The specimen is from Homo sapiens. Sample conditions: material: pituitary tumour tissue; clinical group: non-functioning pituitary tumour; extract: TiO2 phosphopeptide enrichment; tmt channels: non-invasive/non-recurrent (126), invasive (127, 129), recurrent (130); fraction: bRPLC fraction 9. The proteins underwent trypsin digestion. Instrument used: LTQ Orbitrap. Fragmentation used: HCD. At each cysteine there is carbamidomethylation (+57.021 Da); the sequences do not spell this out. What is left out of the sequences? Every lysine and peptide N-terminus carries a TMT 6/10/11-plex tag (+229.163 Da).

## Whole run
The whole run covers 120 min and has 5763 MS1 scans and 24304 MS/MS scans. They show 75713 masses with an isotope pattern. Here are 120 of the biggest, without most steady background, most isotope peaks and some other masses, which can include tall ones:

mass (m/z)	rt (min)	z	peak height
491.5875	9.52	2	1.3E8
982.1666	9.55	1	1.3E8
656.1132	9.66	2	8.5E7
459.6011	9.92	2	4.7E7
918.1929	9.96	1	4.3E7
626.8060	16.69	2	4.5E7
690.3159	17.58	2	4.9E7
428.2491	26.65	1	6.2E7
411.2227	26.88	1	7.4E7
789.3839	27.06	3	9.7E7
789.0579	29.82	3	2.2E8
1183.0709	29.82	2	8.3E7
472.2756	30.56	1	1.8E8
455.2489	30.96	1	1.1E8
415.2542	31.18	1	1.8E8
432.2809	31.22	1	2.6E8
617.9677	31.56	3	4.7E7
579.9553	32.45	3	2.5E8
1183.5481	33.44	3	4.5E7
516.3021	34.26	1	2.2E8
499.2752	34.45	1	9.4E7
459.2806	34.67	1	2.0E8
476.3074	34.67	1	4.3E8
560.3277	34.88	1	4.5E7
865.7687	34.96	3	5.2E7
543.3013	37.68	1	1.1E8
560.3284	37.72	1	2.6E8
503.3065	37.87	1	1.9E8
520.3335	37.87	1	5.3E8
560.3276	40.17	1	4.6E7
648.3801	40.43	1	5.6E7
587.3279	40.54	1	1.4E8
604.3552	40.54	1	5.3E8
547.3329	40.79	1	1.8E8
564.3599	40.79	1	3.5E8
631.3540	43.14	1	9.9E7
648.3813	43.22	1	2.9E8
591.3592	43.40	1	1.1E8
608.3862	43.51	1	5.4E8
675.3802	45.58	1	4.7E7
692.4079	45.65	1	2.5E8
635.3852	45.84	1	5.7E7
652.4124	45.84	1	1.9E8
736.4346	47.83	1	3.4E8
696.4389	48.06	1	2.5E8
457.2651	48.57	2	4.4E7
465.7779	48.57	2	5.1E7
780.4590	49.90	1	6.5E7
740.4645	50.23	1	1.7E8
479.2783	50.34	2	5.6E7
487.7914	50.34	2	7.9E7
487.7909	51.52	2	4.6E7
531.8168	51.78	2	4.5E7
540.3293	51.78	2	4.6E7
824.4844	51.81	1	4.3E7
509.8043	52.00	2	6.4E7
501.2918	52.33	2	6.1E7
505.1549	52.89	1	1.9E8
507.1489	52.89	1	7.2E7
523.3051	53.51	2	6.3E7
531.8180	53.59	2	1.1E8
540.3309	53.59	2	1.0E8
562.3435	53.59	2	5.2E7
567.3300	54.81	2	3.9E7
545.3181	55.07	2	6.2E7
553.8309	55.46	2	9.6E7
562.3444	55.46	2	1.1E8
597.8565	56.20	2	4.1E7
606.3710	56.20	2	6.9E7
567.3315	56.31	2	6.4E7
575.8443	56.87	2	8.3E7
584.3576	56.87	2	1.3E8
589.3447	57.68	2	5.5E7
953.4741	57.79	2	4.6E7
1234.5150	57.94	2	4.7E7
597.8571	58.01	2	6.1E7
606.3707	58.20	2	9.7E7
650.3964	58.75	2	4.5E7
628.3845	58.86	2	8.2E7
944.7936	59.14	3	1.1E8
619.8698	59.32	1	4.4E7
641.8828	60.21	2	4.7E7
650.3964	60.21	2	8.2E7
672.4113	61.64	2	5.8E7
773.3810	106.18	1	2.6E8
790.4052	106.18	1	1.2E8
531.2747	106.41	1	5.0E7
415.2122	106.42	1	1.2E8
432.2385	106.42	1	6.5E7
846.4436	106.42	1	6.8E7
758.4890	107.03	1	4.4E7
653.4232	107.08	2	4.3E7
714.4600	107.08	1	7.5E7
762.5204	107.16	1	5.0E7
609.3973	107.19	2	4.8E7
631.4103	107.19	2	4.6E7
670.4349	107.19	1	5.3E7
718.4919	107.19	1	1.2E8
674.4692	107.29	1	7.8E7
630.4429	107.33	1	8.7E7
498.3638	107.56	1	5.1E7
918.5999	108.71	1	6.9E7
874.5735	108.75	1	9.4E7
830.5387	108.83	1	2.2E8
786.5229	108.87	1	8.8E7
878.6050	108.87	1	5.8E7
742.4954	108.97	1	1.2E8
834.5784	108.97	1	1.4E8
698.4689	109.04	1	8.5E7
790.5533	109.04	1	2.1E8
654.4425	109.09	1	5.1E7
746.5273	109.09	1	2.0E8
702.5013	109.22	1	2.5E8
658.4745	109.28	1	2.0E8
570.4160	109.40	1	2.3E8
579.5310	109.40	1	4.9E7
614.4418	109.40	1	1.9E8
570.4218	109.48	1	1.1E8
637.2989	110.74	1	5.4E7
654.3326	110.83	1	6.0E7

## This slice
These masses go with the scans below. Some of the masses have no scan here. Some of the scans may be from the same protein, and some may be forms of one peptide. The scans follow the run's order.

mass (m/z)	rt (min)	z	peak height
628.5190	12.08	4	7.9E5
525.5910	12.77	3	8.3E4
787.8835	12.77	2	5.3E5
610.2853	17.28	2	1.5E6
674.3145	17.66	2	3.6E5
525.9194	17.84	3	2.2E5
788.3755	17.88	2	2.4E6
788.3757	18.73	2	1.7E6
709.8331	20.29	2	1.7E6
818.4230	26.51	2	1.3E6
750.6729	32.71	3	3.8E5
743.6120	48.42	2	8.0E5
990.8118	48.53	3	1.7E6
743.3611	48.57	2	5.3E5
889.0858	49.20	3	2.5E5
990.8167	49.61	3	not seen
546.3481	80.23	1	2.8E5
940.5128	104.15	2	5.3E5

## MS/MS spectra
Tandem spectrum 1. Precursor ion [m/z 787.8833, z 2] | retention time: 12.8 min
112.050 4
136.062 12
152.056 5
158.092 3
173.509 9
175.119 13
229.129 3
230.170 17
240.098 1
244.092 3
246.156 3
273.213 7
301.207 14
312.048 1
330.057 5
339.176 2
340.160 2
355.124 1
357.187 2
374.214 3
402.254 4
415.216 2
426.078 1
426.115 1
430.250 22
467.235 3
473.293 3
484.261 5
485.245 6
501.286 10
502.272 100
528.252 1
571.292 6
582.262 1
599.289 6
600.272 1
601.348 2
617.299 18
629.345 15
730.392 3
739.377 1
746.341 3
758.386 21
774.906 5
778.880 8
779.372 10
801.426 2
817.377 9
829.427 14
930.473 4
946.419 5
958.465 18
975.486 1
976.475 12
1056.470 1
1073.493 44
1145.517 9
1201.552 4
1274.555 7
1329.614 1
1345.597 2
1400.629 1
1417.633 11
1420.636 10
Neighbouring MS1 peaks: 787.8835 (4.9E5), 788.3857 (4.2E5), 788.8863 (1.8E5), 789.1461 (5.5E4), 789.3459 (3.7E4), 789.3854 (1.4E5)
Call: AEAQEAEDQQAR (almost certain)
From: ProSAAS (PCSK1N, Q9UHG2)
Peak annotations: 502.272 y4, 1073.493 b8, 430.250 b2, 758.386 b5, 958.465 b7, 617.299 y5, 230.170 cleaved tag, 629.345 b4, 829.427 b6, 301.207 b1, 175.119 y1, 501.286 b3, 779.372 parent-NH3(2+), 817.377 y7, 1145.517 y10, 778.880 parent-H2O(2+), 1274.555 y11, 273.213 a1, 599.289 y5-H2O, 485.245 y4-NH3, 484.261 y4-H2O, 946.419 y8, 1201.552 b9, 402.254 a2, 930.473 a7, 158.092 y1-NH3, 229.129 y2-NH3, 730.392 a5, 244.092 int. DQ, 473.293 a3, 374.214 y3, 246.156 y2, 746.341 y6, 601.348 a4, 357.187 y3-NH3, 801.426 a6, 600.272 y5-NH3, 1329.614 b10, 1056.470 b8-NH3

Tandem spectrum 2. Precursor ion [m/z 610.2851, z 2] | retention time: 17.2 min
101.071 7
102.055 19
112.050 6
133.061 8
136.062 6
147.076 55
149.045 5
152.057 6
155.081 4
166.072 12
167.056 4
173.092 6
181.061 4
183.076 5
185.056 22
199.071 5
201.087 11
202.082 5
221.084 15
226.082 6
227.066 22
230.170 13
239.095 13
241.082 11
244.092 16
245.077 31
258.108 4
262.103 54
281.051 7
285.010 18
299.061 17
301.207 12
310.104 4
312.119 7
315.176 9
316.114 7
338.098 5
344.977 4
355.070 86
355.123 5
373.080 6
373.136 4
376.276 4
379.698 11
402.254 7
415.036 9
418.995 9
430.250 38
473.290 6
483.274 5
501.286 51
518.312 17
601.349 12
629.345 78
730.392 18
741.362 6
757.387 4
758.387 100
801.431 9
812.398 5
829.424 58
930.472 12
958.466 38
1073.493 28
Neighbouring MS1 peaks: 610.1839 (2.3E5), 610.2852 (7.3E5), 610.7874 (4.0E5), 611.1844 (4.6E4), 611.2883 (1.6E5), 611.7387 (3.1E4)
Compared with scan 1, the neutral mass is about 355.20 Da lighter. Recurring here: scan 1's b1, b2, b3, b4, b5, b6, b7 and b8. Shifted by that mass: scan 1's y4 to 147.076 (y1 here), y5 to 262.103 (y2 here).
Call: AEAQEAEDQ (almost certain)
From: ProSAAS (PCSK1N, Q9UHG2)
Peak annotations: 758.387 b5, 629.345 b4, 829.424 b6, 147.076 y1, 262.103 y2, 501.286 b3, 430.250 b2, 958.466 b7, 245.077 y2-NH3, 1073.493 b8, 102.055 imm. E, 730.392 a5, 244.092 y2-H2O, 230.170 cleaved tag, 601.349 a4, 930.472 a7, 301.207 b1, 201.087 int. EA, 801.431 a6, 402.254 a2, 316.114 int. AED, 101.071 imm. Q, 473.290 a3, 741.362 b5-NH3, 173.092 int. EA-CO, 183.076 int. EA-H2O, 483.274 b3-H2O, 812.398 b6-NH3, 373.136 y3-H2O, 258.108 int. QE

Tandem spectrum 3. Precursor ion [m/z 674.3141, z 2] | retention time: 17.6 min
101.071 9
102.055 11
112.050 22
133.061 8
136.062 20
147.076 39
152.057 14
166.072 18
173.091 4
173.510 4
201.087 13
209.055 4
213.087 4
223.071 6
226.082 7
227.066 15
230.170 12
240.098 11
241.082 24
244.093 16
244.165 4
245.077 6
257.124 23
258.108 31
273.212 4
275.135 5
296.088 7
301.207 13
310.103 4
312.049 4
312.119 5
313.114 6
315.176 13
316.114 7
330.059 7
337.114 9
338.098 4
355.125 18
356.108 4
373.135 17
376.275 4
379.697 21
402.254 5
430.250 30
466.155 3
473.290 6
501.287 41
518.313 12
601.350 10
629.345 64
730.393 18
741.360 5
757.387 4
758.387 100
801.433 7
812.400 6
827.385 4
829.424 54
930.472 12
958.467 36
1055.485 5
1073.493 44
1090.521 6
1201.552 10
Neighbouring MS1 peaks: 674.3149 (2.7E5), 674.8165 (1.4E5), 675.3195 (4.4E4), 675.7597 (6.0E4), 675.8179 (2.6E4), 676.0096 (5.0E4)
Relative to scan 2, this peptide measures about 128.06 Da heavier. Shared peaks include that scan's b2, b3, b4, b5, b6, b7, b8 and y1.
Call: AEAQEAEDQQ (almost certain)
From: ProSAAS (PCSK1N, Q9UHG2)
Peak annotations: 758.387 b5, 629.345 b4, 829.424 b6, 1073.493 b8, 501.287 b3, 147.076 y1, 958.467 b7, 258.108 y2-NH3, 430.250 b2, 257.124 y2-H2O, 730.393 a5, 373.135 y3-NH3, 244.093 int. DQ, 227.066 int. ED-H2O, 301.207 b1, 201.087 int. EA, 930.472 a7, 230.170 cleaved tag, 102.055 imm. E, 601.350 a4, 1201.552 b9, 101.071 imm. Q, 801.433 a6, 316.114 int. AED, 245.077 int. ED, 473.290 a3, 812.400 b6-NH3, 275.135 y2, 1055.485 b8-H2O, 741.360 b5-NH3, 402.254 a2, 173.091 int. EA-CO, 273.212 a1

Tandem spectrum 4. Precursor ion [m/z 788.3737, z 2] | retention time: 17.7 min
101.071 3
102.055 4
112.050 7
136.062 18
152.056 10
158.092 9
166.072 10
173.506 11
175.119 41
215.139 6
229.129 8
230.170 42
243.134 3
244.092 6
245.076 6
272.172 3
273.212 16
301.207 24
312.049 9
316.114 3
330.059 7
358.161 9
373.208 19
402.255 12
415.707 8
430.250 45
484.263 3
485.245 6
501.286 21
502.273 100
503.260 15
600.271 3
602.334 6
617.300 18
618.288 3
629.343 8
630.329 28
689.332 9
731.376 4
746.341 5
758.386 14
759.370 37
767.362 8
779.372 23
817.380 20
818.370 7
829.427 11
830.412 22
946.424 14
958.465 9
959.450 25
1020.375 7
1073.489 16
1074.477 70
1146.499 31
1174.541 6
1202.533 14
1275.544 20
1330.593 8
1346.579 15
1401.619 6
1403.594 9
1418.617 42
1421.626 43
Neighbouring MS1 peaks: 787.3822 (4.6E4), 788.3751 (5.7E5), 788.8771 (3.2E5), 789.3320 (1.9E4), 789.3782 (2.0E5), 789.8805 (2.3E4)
Compared with scan 1, the neutral mass is about 0.98 Da heavier. Recurring here: scan 1's b2, b3, y1, y4, y5, y6, y7 and y8. Moved by the same mass: that scan's b4 to 630.329, b5 to 759.370, b6 to 830.412, b7 to 959.450, b8 to 1074.477.
Call: AEAQ[Deamidated]EAEDQQAR (almost certain)
From: ProSAAS (PCSK1N, Q9UHG2)
Peak annotations: 502.273 y4, 1074.477 b8, 430.250 b2, 230.170 cleaved tag, 175.119 y1, 759.370 b5, 1146.499 y10, 630.329 b4, 959.450 b7, 301.207 b1, 779.372 parent-H2O(2+), 830.412 b6, 501.286 b3, 1275.544 y11, 817.380 y7, 617.300 y5, 273.212 a1, 1202.533 b9, 946.424 y8, 402.255 a2, 158.092 y1-NH3, 1330.593 b10, 229.129 y2-NH3, 1401.619 b11, 244.092 int. DQ, 245.076 int. ED, 485.245 y4-NH3, 1174.541 a9, 602.334 a4, 746.341 y6, 102.055 imm. E, 731.376 a5, 600.271 y5-NH3, 484.263 y4-H2O, 316.114 int. AED, 101.071 imm. Q

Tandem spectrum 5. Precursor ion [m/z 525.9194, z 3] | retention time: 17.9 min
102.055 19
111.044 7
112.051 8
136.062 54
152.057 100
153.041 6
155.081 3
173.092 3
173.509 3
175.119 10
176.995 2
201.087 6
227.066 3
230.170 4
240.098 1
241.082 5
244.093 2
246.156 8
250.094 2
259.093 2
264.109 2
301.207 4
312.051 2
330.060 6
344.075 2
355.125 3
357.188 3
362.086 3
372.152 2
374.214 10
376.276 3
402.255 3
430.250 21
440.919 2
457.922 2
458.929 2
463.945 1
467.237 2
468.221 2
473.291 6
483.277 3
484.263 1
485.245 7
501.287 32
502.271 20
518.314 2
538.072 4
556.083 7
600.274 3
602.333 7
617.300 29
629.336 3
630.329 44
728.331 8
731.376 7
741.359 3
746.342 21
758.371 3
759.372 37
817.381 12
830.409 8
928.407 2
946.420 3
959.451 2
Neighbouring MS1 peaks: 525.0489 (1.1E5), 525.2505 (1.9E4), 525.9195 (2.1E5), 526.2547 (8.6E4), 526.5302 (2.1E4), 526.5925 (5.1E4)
Same neutral mass as scan 4, at another charge and at about the same time. The peaks in common include that scan's b6, b7, y1, y4, y5, y6, y7 and y8.
Call: AEAQ[Deamidated]EAEDQQAR (almost certain)
From: ProSAAS (PCSK1N, Q9UHG2)
Peak annotations: 630.329 b4, 759.372 b5, 501.287 b3, 617.300 y5, 746.342 y6, 430.250 b2, 502.271 y4, 102.055 imm. E, 817.381 y7, 175.119 y1, 374.214 y3, 728.331 y6-H2O, 246.156 y2, 830.409 b6, 731.376 a5, 485.245 y4-NH3, 602.333 a4, 201.087 int. EA, 473.291 a3, 241.082 int. Q[Deamidated]E-H2O, 301.207 b1, 230.170 cleaved tag, 173.092 int. EA-CO, 946.420 y8, 357.188 y3-NH3, 483.277 b3-H2O, 600.274 y5-NH3, 402.255 a2, 741.359 b5-H2O, 928.407 y8-H2O, 244.093 int. DQ, 372.152 int. DQQ, 259.093 int. Q[Deamidated]E, 959.451 b7, 484.263 y4-H2O

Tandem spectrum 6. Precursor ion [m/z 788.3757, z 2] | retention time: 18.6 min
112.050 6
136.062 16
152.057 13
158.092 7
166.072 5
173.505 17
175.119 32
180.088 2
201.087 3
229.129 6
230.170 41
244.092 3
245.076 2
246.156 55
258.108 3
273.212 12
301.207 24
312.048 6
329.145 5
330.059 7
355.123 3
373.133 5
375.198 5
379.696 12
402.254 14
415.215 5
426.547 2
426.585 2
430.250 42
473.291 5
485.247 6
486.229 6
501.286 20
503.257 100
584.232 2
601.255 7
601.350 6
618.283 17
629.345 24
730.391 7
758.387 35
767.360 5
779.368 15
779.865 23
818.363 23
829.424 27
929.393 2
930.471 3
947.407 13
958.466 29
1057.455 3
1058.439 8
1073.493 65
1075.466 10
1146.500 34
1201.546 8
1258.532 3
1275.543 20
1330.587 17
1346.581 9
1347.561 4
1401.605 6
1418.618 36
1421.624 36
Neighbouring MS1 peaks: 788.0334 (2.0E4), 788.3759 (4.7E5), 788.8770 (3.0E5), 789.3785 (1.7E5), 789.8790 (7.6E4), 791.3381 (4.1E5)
The same neutral mass as scan 5, in a different charge state. A modification may sit on another residue here, which would move the fragments between the two sites. Shared peaks include scan 5's b1, b2, b3, y1 and y2.
Call: AEAQEAEDQQ[Deamidated]AR (almost certain)
From: ProSAAS (PCSK1N, Q9UHG2)
Peak annotations: 503.257 y4, 1073.493 b8, 246.156 y2, 430.250 b2, 230.170 cleaved tag, 758.387 b5, 1146.500 y10, 175.119 y1, 958.466 b7, 829.424 b6, 301.207 b1, 629.345 b4, 779.865 parent-NH3(2+), 818.363 y7, 1275.543 y11, 501.286 b3, 1330.587 b10, 618.283 y5, 779.368 parent-H2O(2+), 402.254 a2, 947.407 y8, 273.212 a1, 1075.466 y9, 1201.546 b9, 1058.439 y9-NH3, 601.255 y5-NH3, 158.092 y1-NH3, 730.391 a5, 601.350 a4, 229.129 y2-NH3, 485.247 y4-H2O, 486.229 y4-NH3, 473.291 a3, 329.145 int. EAQ, 373.133 int. EDQ, 375.198 y3, 258.108 int. QE, 1057.455 y9-H2O, 201.087 int. EA, 930.471 a7, 244.092 int. DQ, 355.123 int. EDQ-H2O, 929.393 y8-H2O, 245.076 int. ED

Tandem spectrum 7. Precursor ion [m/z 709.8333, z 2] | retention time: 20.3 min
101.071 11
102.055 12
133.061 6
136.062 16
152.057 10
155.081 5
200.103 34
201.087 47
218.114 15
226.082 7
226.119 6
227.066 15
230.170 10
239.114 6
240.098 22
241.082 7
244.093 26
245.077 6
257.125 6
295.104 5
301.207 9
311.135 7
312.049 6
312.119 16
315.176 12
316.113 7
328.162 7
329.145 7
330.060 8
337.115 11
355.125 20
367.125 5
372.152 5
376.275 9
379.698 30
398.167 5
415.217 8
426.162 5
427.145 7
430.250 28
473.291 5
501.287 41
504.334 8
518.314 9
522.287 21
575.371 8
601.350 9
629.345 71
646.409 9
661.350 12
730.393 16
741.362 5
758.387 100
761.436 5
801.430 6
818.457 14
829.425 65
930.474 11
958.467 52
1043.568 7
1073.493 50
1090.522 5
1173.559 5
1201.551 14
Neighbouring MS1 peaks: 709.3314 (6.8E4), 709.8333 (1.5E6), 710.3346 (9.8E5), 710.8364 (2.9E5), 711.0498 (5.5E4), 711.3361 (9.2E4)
Against scan 3, the neutral mass is about 71.04 Da heavier. Recurring here: that scan's b2, b3, b4, b5, b6, b7, b8 and b9. Shifted by that mass: that scan's y1 to 218.114 (y2 here).
Call: AEAQEAEDQQA (almost certain)
From: ProSAAS (PCSK1N, Q9UHG2)
Peak annotations: 758.387 b5, 629.345 b4, 829.425 b6, 958.467 b7, 1073.493 b8, 201.087 y2-NH3, 501.287 b3, 200.103 y2-H2O, 430.250 b2, 244.093 int. DQ, 730.393 a5, 218.114 y2, 227.066 int. ED-H2O, 1201.551 b9, 102.055 imm. E, 101.071 imm. Q, 930.474 a7, 230.170 cleaved tag, 301.207 b1, 601.350 a4, 329.145 y3-NH3, 328.162 y3-H2O, 316.113 int. AED, 245.077 int. ED, 257.125 int. QQ, 801.430 a6, 741.362 b5-NH3, 372.152 int. DQQ, 1173.559 a9, 473.291 a3

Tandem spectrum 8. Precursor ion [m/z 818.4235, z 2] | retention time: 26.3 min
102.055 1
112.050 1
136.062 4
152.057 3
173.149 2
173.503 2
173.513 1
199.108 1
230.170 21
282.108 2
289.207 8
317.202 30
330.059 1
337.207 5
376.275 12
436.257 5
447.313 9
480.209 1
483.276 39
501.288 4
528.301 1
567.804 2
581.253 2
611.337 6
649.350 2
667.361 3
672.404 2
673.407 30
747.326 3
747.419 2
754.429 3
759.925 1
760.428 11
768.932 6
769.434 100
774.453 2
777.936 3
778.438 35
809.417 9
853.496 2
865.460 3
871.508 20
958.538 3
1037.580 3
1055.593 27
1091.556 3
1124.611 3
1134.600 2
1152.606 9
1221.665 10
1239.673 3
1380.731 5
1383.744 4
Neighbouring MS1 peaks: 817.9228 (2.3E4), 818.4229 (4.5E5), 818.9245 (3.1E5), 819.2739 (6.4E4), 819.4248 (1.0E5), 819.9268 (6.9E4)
Call: SPS[Phospho]PSPTPEAK (almost certain)
From: SWI/SNF complex subunit SMARCC2 (SMARCC2, Q8TAQ2)
Peak annotations: 769.434 parent-H3PO4(2+), 483.276 b3-H3PO4, 317.202 b1, 673.407 y4, 1055.593 y8, 230.170 cleaved tag, 871.508 y6, 376.275 y1, 1221.665 y10-H3PO4, 447.313 y2, 809.417 parent-H2O(2+), 289.207 a1, 611.337 y10-H3PO4(2+), 436.257 y6(2+), 958.538 y7, 747.326 b5-H2O, 667.361 b5-H3PO4, 865.460 b7-H3PO4, 1124.611 y9-H3PO4, 1037.580 y8-H2O, 1091.556 b9-H3PO4, 581.253 b3, 774.453 y5, 853.496 y6-H2O, 528.301 y8(2+), 199.108 int. PT, 102.055 imm. E

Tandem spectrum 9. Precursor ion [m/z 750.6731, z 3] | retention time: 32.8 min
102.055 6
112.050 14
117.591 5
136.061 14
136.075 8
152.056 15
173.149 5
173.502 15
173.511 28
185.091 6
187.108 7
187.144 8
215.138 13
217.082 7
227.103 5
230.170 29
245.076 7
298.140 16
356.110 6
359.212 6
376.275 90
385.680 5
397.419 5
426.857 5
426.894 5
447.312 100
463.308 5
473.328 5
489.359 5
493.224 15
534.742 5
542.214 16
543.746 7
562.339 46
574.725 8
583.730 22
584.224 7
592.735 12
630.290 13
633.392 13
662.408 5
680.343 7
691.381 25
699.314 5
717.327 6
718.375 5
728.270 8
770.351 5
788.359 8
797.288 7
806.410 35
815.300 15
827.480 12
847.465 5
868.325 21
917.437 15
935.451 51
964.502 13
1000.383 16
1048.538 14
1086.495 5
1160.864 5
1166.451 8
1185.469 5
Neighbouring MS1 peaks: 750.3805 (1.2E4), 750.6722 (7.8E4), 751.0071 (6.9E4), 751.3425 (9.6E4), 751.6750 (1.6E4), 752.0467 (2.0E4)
Call: ES[Phospho]SDSANTTIEDEDAK (about even); else ESS[Phospho]DSANTTIEDEDAK (about even)
From: Isoform 2 of Calcium/calmodulin-dependent protein kinase type II subunit beta (CAMK2B, Q13554-3) (or a close relative)
Peak annotations for the first candidate: 447.312 y2, 376.275 y1, 935.451 y6, 562.339 y3, 806.410 y5, 230.170 cleaved tag, 691.381 y4, 868.325 b6-H2O, 1000.383 b7, 917.437 y6-H2O, 815.300 b5, 1048.538 y7, 630.290 b4-H3PO4, 215.138 int. TI, 728.270 b4, 788.359 b6-H3PO4, 187.144 int. TI-CO, 245.076 int. ED, 797.288 b5-H2O, 217.082 int. ED-CO, 717.327 b5-H3PO4, 359.212 b1, 102.055 imm. E

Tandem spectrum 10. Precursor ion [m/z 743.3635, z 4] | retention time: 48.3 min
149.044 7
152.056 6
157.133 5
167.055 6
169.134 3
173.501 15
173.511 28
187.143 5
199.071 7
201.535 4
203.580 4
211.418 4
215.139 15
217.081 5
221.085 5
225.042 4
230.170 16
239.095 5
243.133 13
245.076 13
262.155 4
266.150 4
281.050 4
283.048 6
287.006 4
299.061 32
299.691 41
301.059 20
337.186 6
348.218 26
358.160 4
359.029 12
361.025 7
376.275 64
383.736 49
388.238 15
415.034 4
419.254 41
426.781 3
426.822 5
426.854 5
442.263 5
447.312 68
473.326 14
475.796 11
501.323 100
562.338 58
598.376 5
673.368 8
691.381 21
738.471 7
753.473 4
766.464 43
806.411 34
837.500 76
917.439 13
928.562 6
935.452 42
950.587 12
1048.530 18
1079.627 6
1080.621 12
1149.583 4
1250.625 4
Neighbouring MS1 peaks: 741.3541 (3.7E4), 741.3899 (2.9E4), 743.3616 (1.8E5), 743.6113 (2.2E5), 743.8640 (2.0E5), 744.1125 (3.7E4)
Call: GTLPPAALES[Phospho]SDSANTTIEDEDAK (less likely); else GTLPPAALESS[Phospho]DSANTTIEDEDAK (less likely); else GTLPPAALESSDS[Phospho]ANTTIEDEDAK (less likely)
From: Isoform 2 of Calcium/calmodulin-dependent protein kinase type II subunit beta (CAMK2B, Q13554-3)
Peak annotations for the first candidate: 501.323 b3, 837.500 b7, 447.312 y2, 376.275 y1, 562.338 y3, 766.464 b6, 935.452 y6, 806.411 y5, 691.381 y4, 1048.530 y7, 230.170 cleaved tag, 388.238 b2, 215.139 int. TL, 473.326 a3, 245.076 int. ED, 243.133 int. LE, 917.439 y6-H2O, 950.587 b8, 673.368 y4-H2O, 738.471 a6, 1079.627 b9, 337.186 y4-H2O(2+), 217.081 int. ED-CO, 187.143 int. TL-CO, 598.376 b4, 1250.625 y9, 358.160 int. IED, 1149.583 y8, 266.150 int. PPA

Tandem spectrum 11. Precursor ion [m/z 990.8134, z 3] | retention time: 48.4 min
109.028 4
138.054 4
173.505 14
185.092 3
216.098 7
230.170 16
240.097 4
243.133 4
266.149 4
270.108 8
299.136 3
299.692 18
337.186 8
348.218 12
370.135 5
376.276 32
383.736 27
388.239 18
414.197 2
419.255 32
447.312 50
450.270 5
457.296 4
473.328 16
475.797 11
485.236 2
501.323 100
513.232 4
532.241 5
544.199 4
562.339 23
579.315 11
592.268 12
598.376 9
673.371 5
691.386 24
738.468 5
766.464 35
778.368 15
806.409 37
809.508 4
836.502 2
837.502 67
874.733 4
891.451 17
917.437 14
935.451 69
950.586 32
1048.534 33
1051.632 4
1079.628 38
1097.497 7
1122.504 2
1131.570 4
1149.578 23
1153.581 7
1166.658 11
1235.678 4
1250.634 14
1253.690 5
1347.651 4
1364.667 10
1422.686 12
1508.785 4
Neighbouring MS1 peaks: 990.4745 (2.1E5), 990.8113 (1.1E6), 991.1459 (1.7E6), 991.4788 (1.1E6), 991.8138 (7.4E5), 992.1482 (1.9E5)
Call: GTLPPAALESSDS[Phospho]ANTTIEDEDAK (highly likely); else GTLPPAALESS[Phospho]DSANTTIEDEDAK (less likely)
From: Isoform 2 of Calcium/calmodulin-dependent protein kinase type II subunit beta (CAMK2B, Q13554-3)
Peak annotations for the first candidate: 501.323 b3, 935.451 y6, 837.502 b7, 447.312 y2, 1079.628 b9, 806.409 y5, 766.464 b6, 1048.534 y7, 950.586 b8, 376.276 y1, 691.386 y4, 1149.578 y8, 562.339 y3, 388.239 b2, 473.328 a3, 230.170 cleaved tag, 1250.634 y9, 917.437 y6-H2O, 579.315 int. PPAALE, 1166.658 b10, 1364.667 y10, 598.376 b4, 337.186 y4-H2O(2+), 216.098 int. NT, 738.468 a6, 450.270 int. PPAAL, 1253.690 b11, 673.371 y4-H2O, 266.149 int. PPA, 809.508 a7, 243.133 int. LE, 1347.651 y10-NH3, 1235.678 b11-H2O, 1131.570 y8-H2O, 1051.632 a9, 1508.785 b14-H3PO4

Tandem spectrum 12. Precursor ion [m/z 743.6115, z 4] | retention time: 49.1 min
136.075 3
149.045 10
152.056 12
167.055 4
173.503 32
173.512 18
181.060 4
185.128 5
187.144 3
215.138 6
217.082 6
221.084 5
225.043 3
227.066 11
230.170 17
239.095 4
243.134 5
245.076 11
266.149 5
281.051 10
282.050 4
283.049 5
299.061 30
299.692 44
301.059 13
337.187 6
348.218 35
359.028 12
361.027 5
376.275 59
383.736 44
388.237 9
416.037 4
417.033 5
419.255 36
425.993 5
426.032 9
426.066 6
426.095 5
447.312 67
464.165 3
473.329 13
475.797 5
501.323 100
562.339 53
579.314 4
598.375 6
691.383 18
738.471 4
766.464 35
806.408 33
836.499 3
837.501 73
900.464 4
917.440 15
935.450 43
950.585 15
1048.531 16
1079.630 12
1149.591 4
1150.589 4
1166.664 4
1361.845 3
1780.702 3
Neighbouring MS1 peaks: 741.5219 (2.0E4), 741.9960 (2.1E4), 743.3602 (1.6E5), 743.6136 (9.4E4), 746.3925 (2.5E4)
Call: GTLPPAALESSDS[Phospho]ANTTIEDEDAK at M+1 (about even); else GTLPPAALESS[Phospho]DSANTTIEDEDAK at M+1 (about even); else GTLPPAALESSDSANT[Phospho]TIEDEDAK at M+1 (less likely)
From: Isoform 2 of Calcium/calmodulin-dependent protein kinase type II subunit beta (CAMK2B, Q13554-3)
Peak annotations for the first candidate: 501.323 b3, 837.501 b7, 447.312 y2, 376.275 y1, 562.339 y3, 935.450 y6, 766.464 b6, 806.408 y5, 691.383 y4, 230.170 cleaved tag, 1048.531 y7, 950.585 b8, 917.440 y6-H2O, 473.329 a3, 1079.630 b9, 227.066 int. ED-H2O, 245.076 int. ED, 388.237 b2, 598.375 b4, 215.138 int. TL, 337.187 y4-H2O(2+), 217.082 int. ES, 185.128 int. AL, 266.149 int. PPA, 243.134 int. LE, 738.471 a6, 1150.589 y8 M+1, 1149.591 y8, 1166.664 b10, 579.314 int. PPAALE, 187.144 int. TL-CO

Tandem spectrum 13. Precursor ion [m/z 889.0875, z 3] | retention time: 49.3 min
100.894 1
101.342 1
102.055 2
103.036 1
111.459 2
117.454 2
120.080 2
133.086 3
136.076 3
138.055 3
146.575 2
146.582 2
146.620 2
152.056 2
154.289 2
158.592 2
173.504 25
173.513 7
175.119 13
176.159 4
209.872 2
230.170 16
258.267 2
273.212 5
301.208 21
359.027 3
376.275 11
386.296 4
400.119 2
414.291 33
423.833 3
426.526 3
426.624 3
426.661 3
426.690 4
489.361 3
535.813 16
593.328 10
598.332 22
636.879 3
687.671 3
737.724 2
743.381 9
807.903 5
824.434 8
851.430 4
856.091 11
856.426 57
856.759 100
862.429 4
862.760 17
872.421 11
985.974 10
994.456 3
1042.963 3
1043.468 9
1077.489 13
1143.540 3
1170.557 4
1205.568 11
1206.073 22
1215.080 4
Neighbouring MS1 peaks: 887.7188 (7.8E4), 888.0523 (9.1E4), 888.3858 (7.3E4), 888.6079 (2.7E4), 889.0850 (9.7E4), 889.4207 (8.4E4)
Call: ALPS[Phospho]EDEEGQDDKDFYLR (almost certain)
From: Nesprin-1 (SYNE1, Q8NF91)
Peak annotations: 856.759 parent-H3PO4(3+) M+1, 856.426 parent-H3PO4(3+), 414.291 b2, 598.332 y4, 301.208 b1, 535.813 y6(2+), 230.170 cleaved tag, 1077.489 y16-H3PO4(2+), 175.119 y1, 872.421 y12(2+), 593.328 y7(2+), 743.381 y10(2+), 824.434 b6-H3PO4, 273.212 a1, 807.903 y11(2+), 386.296 a2, 994.456 y14(2+), 136.076 imm. Y, 120.080 imm. F, 102.055 imm. E

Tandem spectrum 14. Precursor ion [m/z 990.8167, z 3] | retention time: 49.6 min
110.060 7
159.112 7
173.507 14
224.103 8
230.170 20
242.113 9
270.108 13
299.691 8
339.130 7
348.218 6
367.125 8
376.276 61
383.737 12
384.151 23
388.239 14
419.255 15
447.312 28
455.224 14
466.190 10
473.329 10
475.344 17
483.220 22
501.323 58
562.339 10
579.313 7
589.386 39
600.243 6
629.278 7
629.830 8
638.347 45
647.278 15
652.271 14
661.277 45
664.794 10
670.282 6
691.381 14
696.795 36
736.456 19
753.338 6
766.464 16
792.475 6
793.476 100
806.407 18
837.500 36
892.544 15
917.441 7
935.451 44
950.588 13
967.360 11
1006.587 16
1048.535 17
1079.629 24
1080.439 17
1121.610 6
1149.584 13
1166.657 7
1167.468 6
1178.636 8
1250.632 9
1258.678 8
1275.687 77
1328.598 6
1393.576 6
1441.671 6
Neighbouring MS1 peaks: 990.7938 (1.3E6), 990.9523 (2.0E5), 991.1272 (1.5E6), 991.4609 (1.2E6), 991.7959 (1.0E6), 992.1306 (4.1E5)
Call: GTLPPAALESS[Phospho]DSANTTIEDEDAK (about even); else GTLPPAALESSDS[Phospho]ANTTIEDEDAK (about even); else GTLPPAALES[Phospho]SDSANTTIEDEDAK (less likely)
From: Isoform 2 of Calcium/calmodulin-dependent protein kinase type II subunit beta (CAMK2B, Q13554-3)
Peak annotations for the first candidate: 376.276 y1, 501.323 b3, 935.451 y6, 837.500 b7, 447.312 y2, 1079.629 b9, 230.170 cleaved tag, 806.407 y5, 1048.535 y7, 766.464 b6, 691.381 y4, 388.239 b2, 1149.584 y8, 950.588 b8, 562.339 y3, 473.329 a3, 1250.632 y9, 1166.657 b10, 917.441 y6-H2O, 579.313 int. PPAALE

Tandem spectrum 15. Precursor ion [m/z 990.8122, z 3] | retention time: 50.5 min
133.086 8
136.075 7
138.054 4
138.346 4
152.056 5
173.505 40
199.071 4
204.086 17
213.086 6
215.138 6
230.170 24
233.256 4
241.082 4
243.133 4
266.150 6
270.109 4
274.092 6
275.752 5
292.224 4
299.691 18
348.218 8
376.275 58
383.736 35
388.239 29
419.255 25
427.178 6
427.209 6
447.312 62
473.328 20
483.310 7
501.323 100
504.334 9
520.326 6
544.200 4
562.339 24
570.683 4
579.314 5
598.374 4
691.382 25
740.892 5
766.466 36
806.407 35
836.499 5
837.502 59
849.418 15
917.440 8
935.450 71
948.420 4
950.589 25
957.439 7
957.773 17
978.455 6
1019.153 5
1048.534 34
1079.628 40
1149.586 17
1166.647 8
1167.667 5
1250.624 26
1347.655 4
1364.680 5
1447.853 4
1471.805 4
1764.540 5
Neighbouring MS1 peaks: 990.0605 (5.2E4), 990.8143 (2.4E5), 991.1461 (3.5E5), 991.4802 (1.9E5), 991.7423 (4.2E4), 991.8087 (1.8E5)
Same precursor as scan 11, but 2 min later. A modification may sit on another residue here, which would move the fragments between the two sites. Shared peaks include scan 11's y3, y4, y5, y6, y7, y8, y9 and y10.
Call: GTLPPAALESS[Phospho]DSANTTIEDEDAK (about even); else GTLPPAALESSDS[Phospho]ANTTIEDEDAK (less likely)
From: Isoform 2 of Calcium/calmodulin-dependent protein kinase type II subunit beta (CAMK2B, Q13554-3)
Peak annotations for the first candidate: 501.323 b3, 935.450 y6, 447.312 y2, 837.502 b7, 376.275 y1, 1079.628 b9, 766.466 b6, 806.407 y5, 1048.534 y7, 388.239 b2, 1250.624 y9, 950.589 b8, 691.382 y4, 230.170 cleaved tag, 562.339 y3, 473.328 a3, 1149.586 y8, 917.440 y6-H2O, 483.310 b3-H2O, 266.150 int. PPA, 215.138 int. TL, 579.314 int. PPAALE, 1364.680 y10, 598.374 b4, 243.133 int. LE, 1347.655 y10-NH3

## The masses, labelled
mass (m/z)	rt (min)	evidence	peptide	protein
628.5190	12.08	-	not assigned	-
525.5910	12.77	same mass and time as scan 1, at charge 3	AEAQEAEDQQAR	PCSK1N
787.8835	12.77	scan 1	AEAQEAEDQQAR	PCSK1N
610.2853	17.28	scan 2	AEAQEAEDQ	PCSK1N
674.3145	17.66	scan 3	AEAQEAEDQQ	PCSK1N
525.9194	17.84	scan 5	AEAQ[Deamidated]EAEDQQAR	PCSK1N
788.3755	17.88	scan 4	AEAQ[Deamidated]EAEDQQAR	PCSK1N
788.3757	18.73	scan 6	AEAQEAEDQQ[Deamidated]AR	PCSK1N
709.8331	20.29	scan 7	AEAQEAEDQQA	PCSK1N
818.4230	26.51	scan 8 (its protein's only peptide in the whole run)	SPS[Phospho]PSPTPEAK	SMARCC2 (rests on one peptide)
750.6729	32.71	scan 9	ES[Phospho]SDSANTTIEDEDAK (site uncertain)	CAMK2B (or a close relative)
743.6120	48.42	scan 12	GTLPPAALESSDS[Phospho]ANTTIEDEDAK at M+1 (site uncertain)	CAMK2B
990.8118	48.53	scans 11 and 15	GTLPPAALESSDS[Phospho]ANTTIEDEDAK (site uncertain)	CAMK2B
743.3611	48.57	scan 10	GTLPPAALES[Phospho]SDSANTTIEDEDAK (site uncertain)	CAMK2B
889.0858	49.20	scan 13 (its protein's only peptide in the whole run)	ALPS[Phospho]EDEEGQDDKDFYLR	SYNE1 (rests on one peptide)
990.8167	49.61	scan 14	GTLPPAALESS[Phospho]DSANTTIEDEDAK (site uncertain)	CAMK2B
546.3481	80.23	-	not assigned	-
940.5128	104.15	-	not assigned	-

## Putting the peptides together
- Scans 1, 2, 3, 4, 5, 6 and 7: 4 peptides of ProSAAS (PCSK1N, Q9UHG2). These scans cover residues 93-104 of its 260 residues.
- Scans 9, 10, 11, 12, 14 and 15: 2 peptides of Isoform 2 of Calcium/calmodulin-dependent protein kinase type II subunit beta (CAMK2B, Q13554-3). These scans cover residues 346-369 of its 503 residues. 1 of the peptides could also come from a close relative.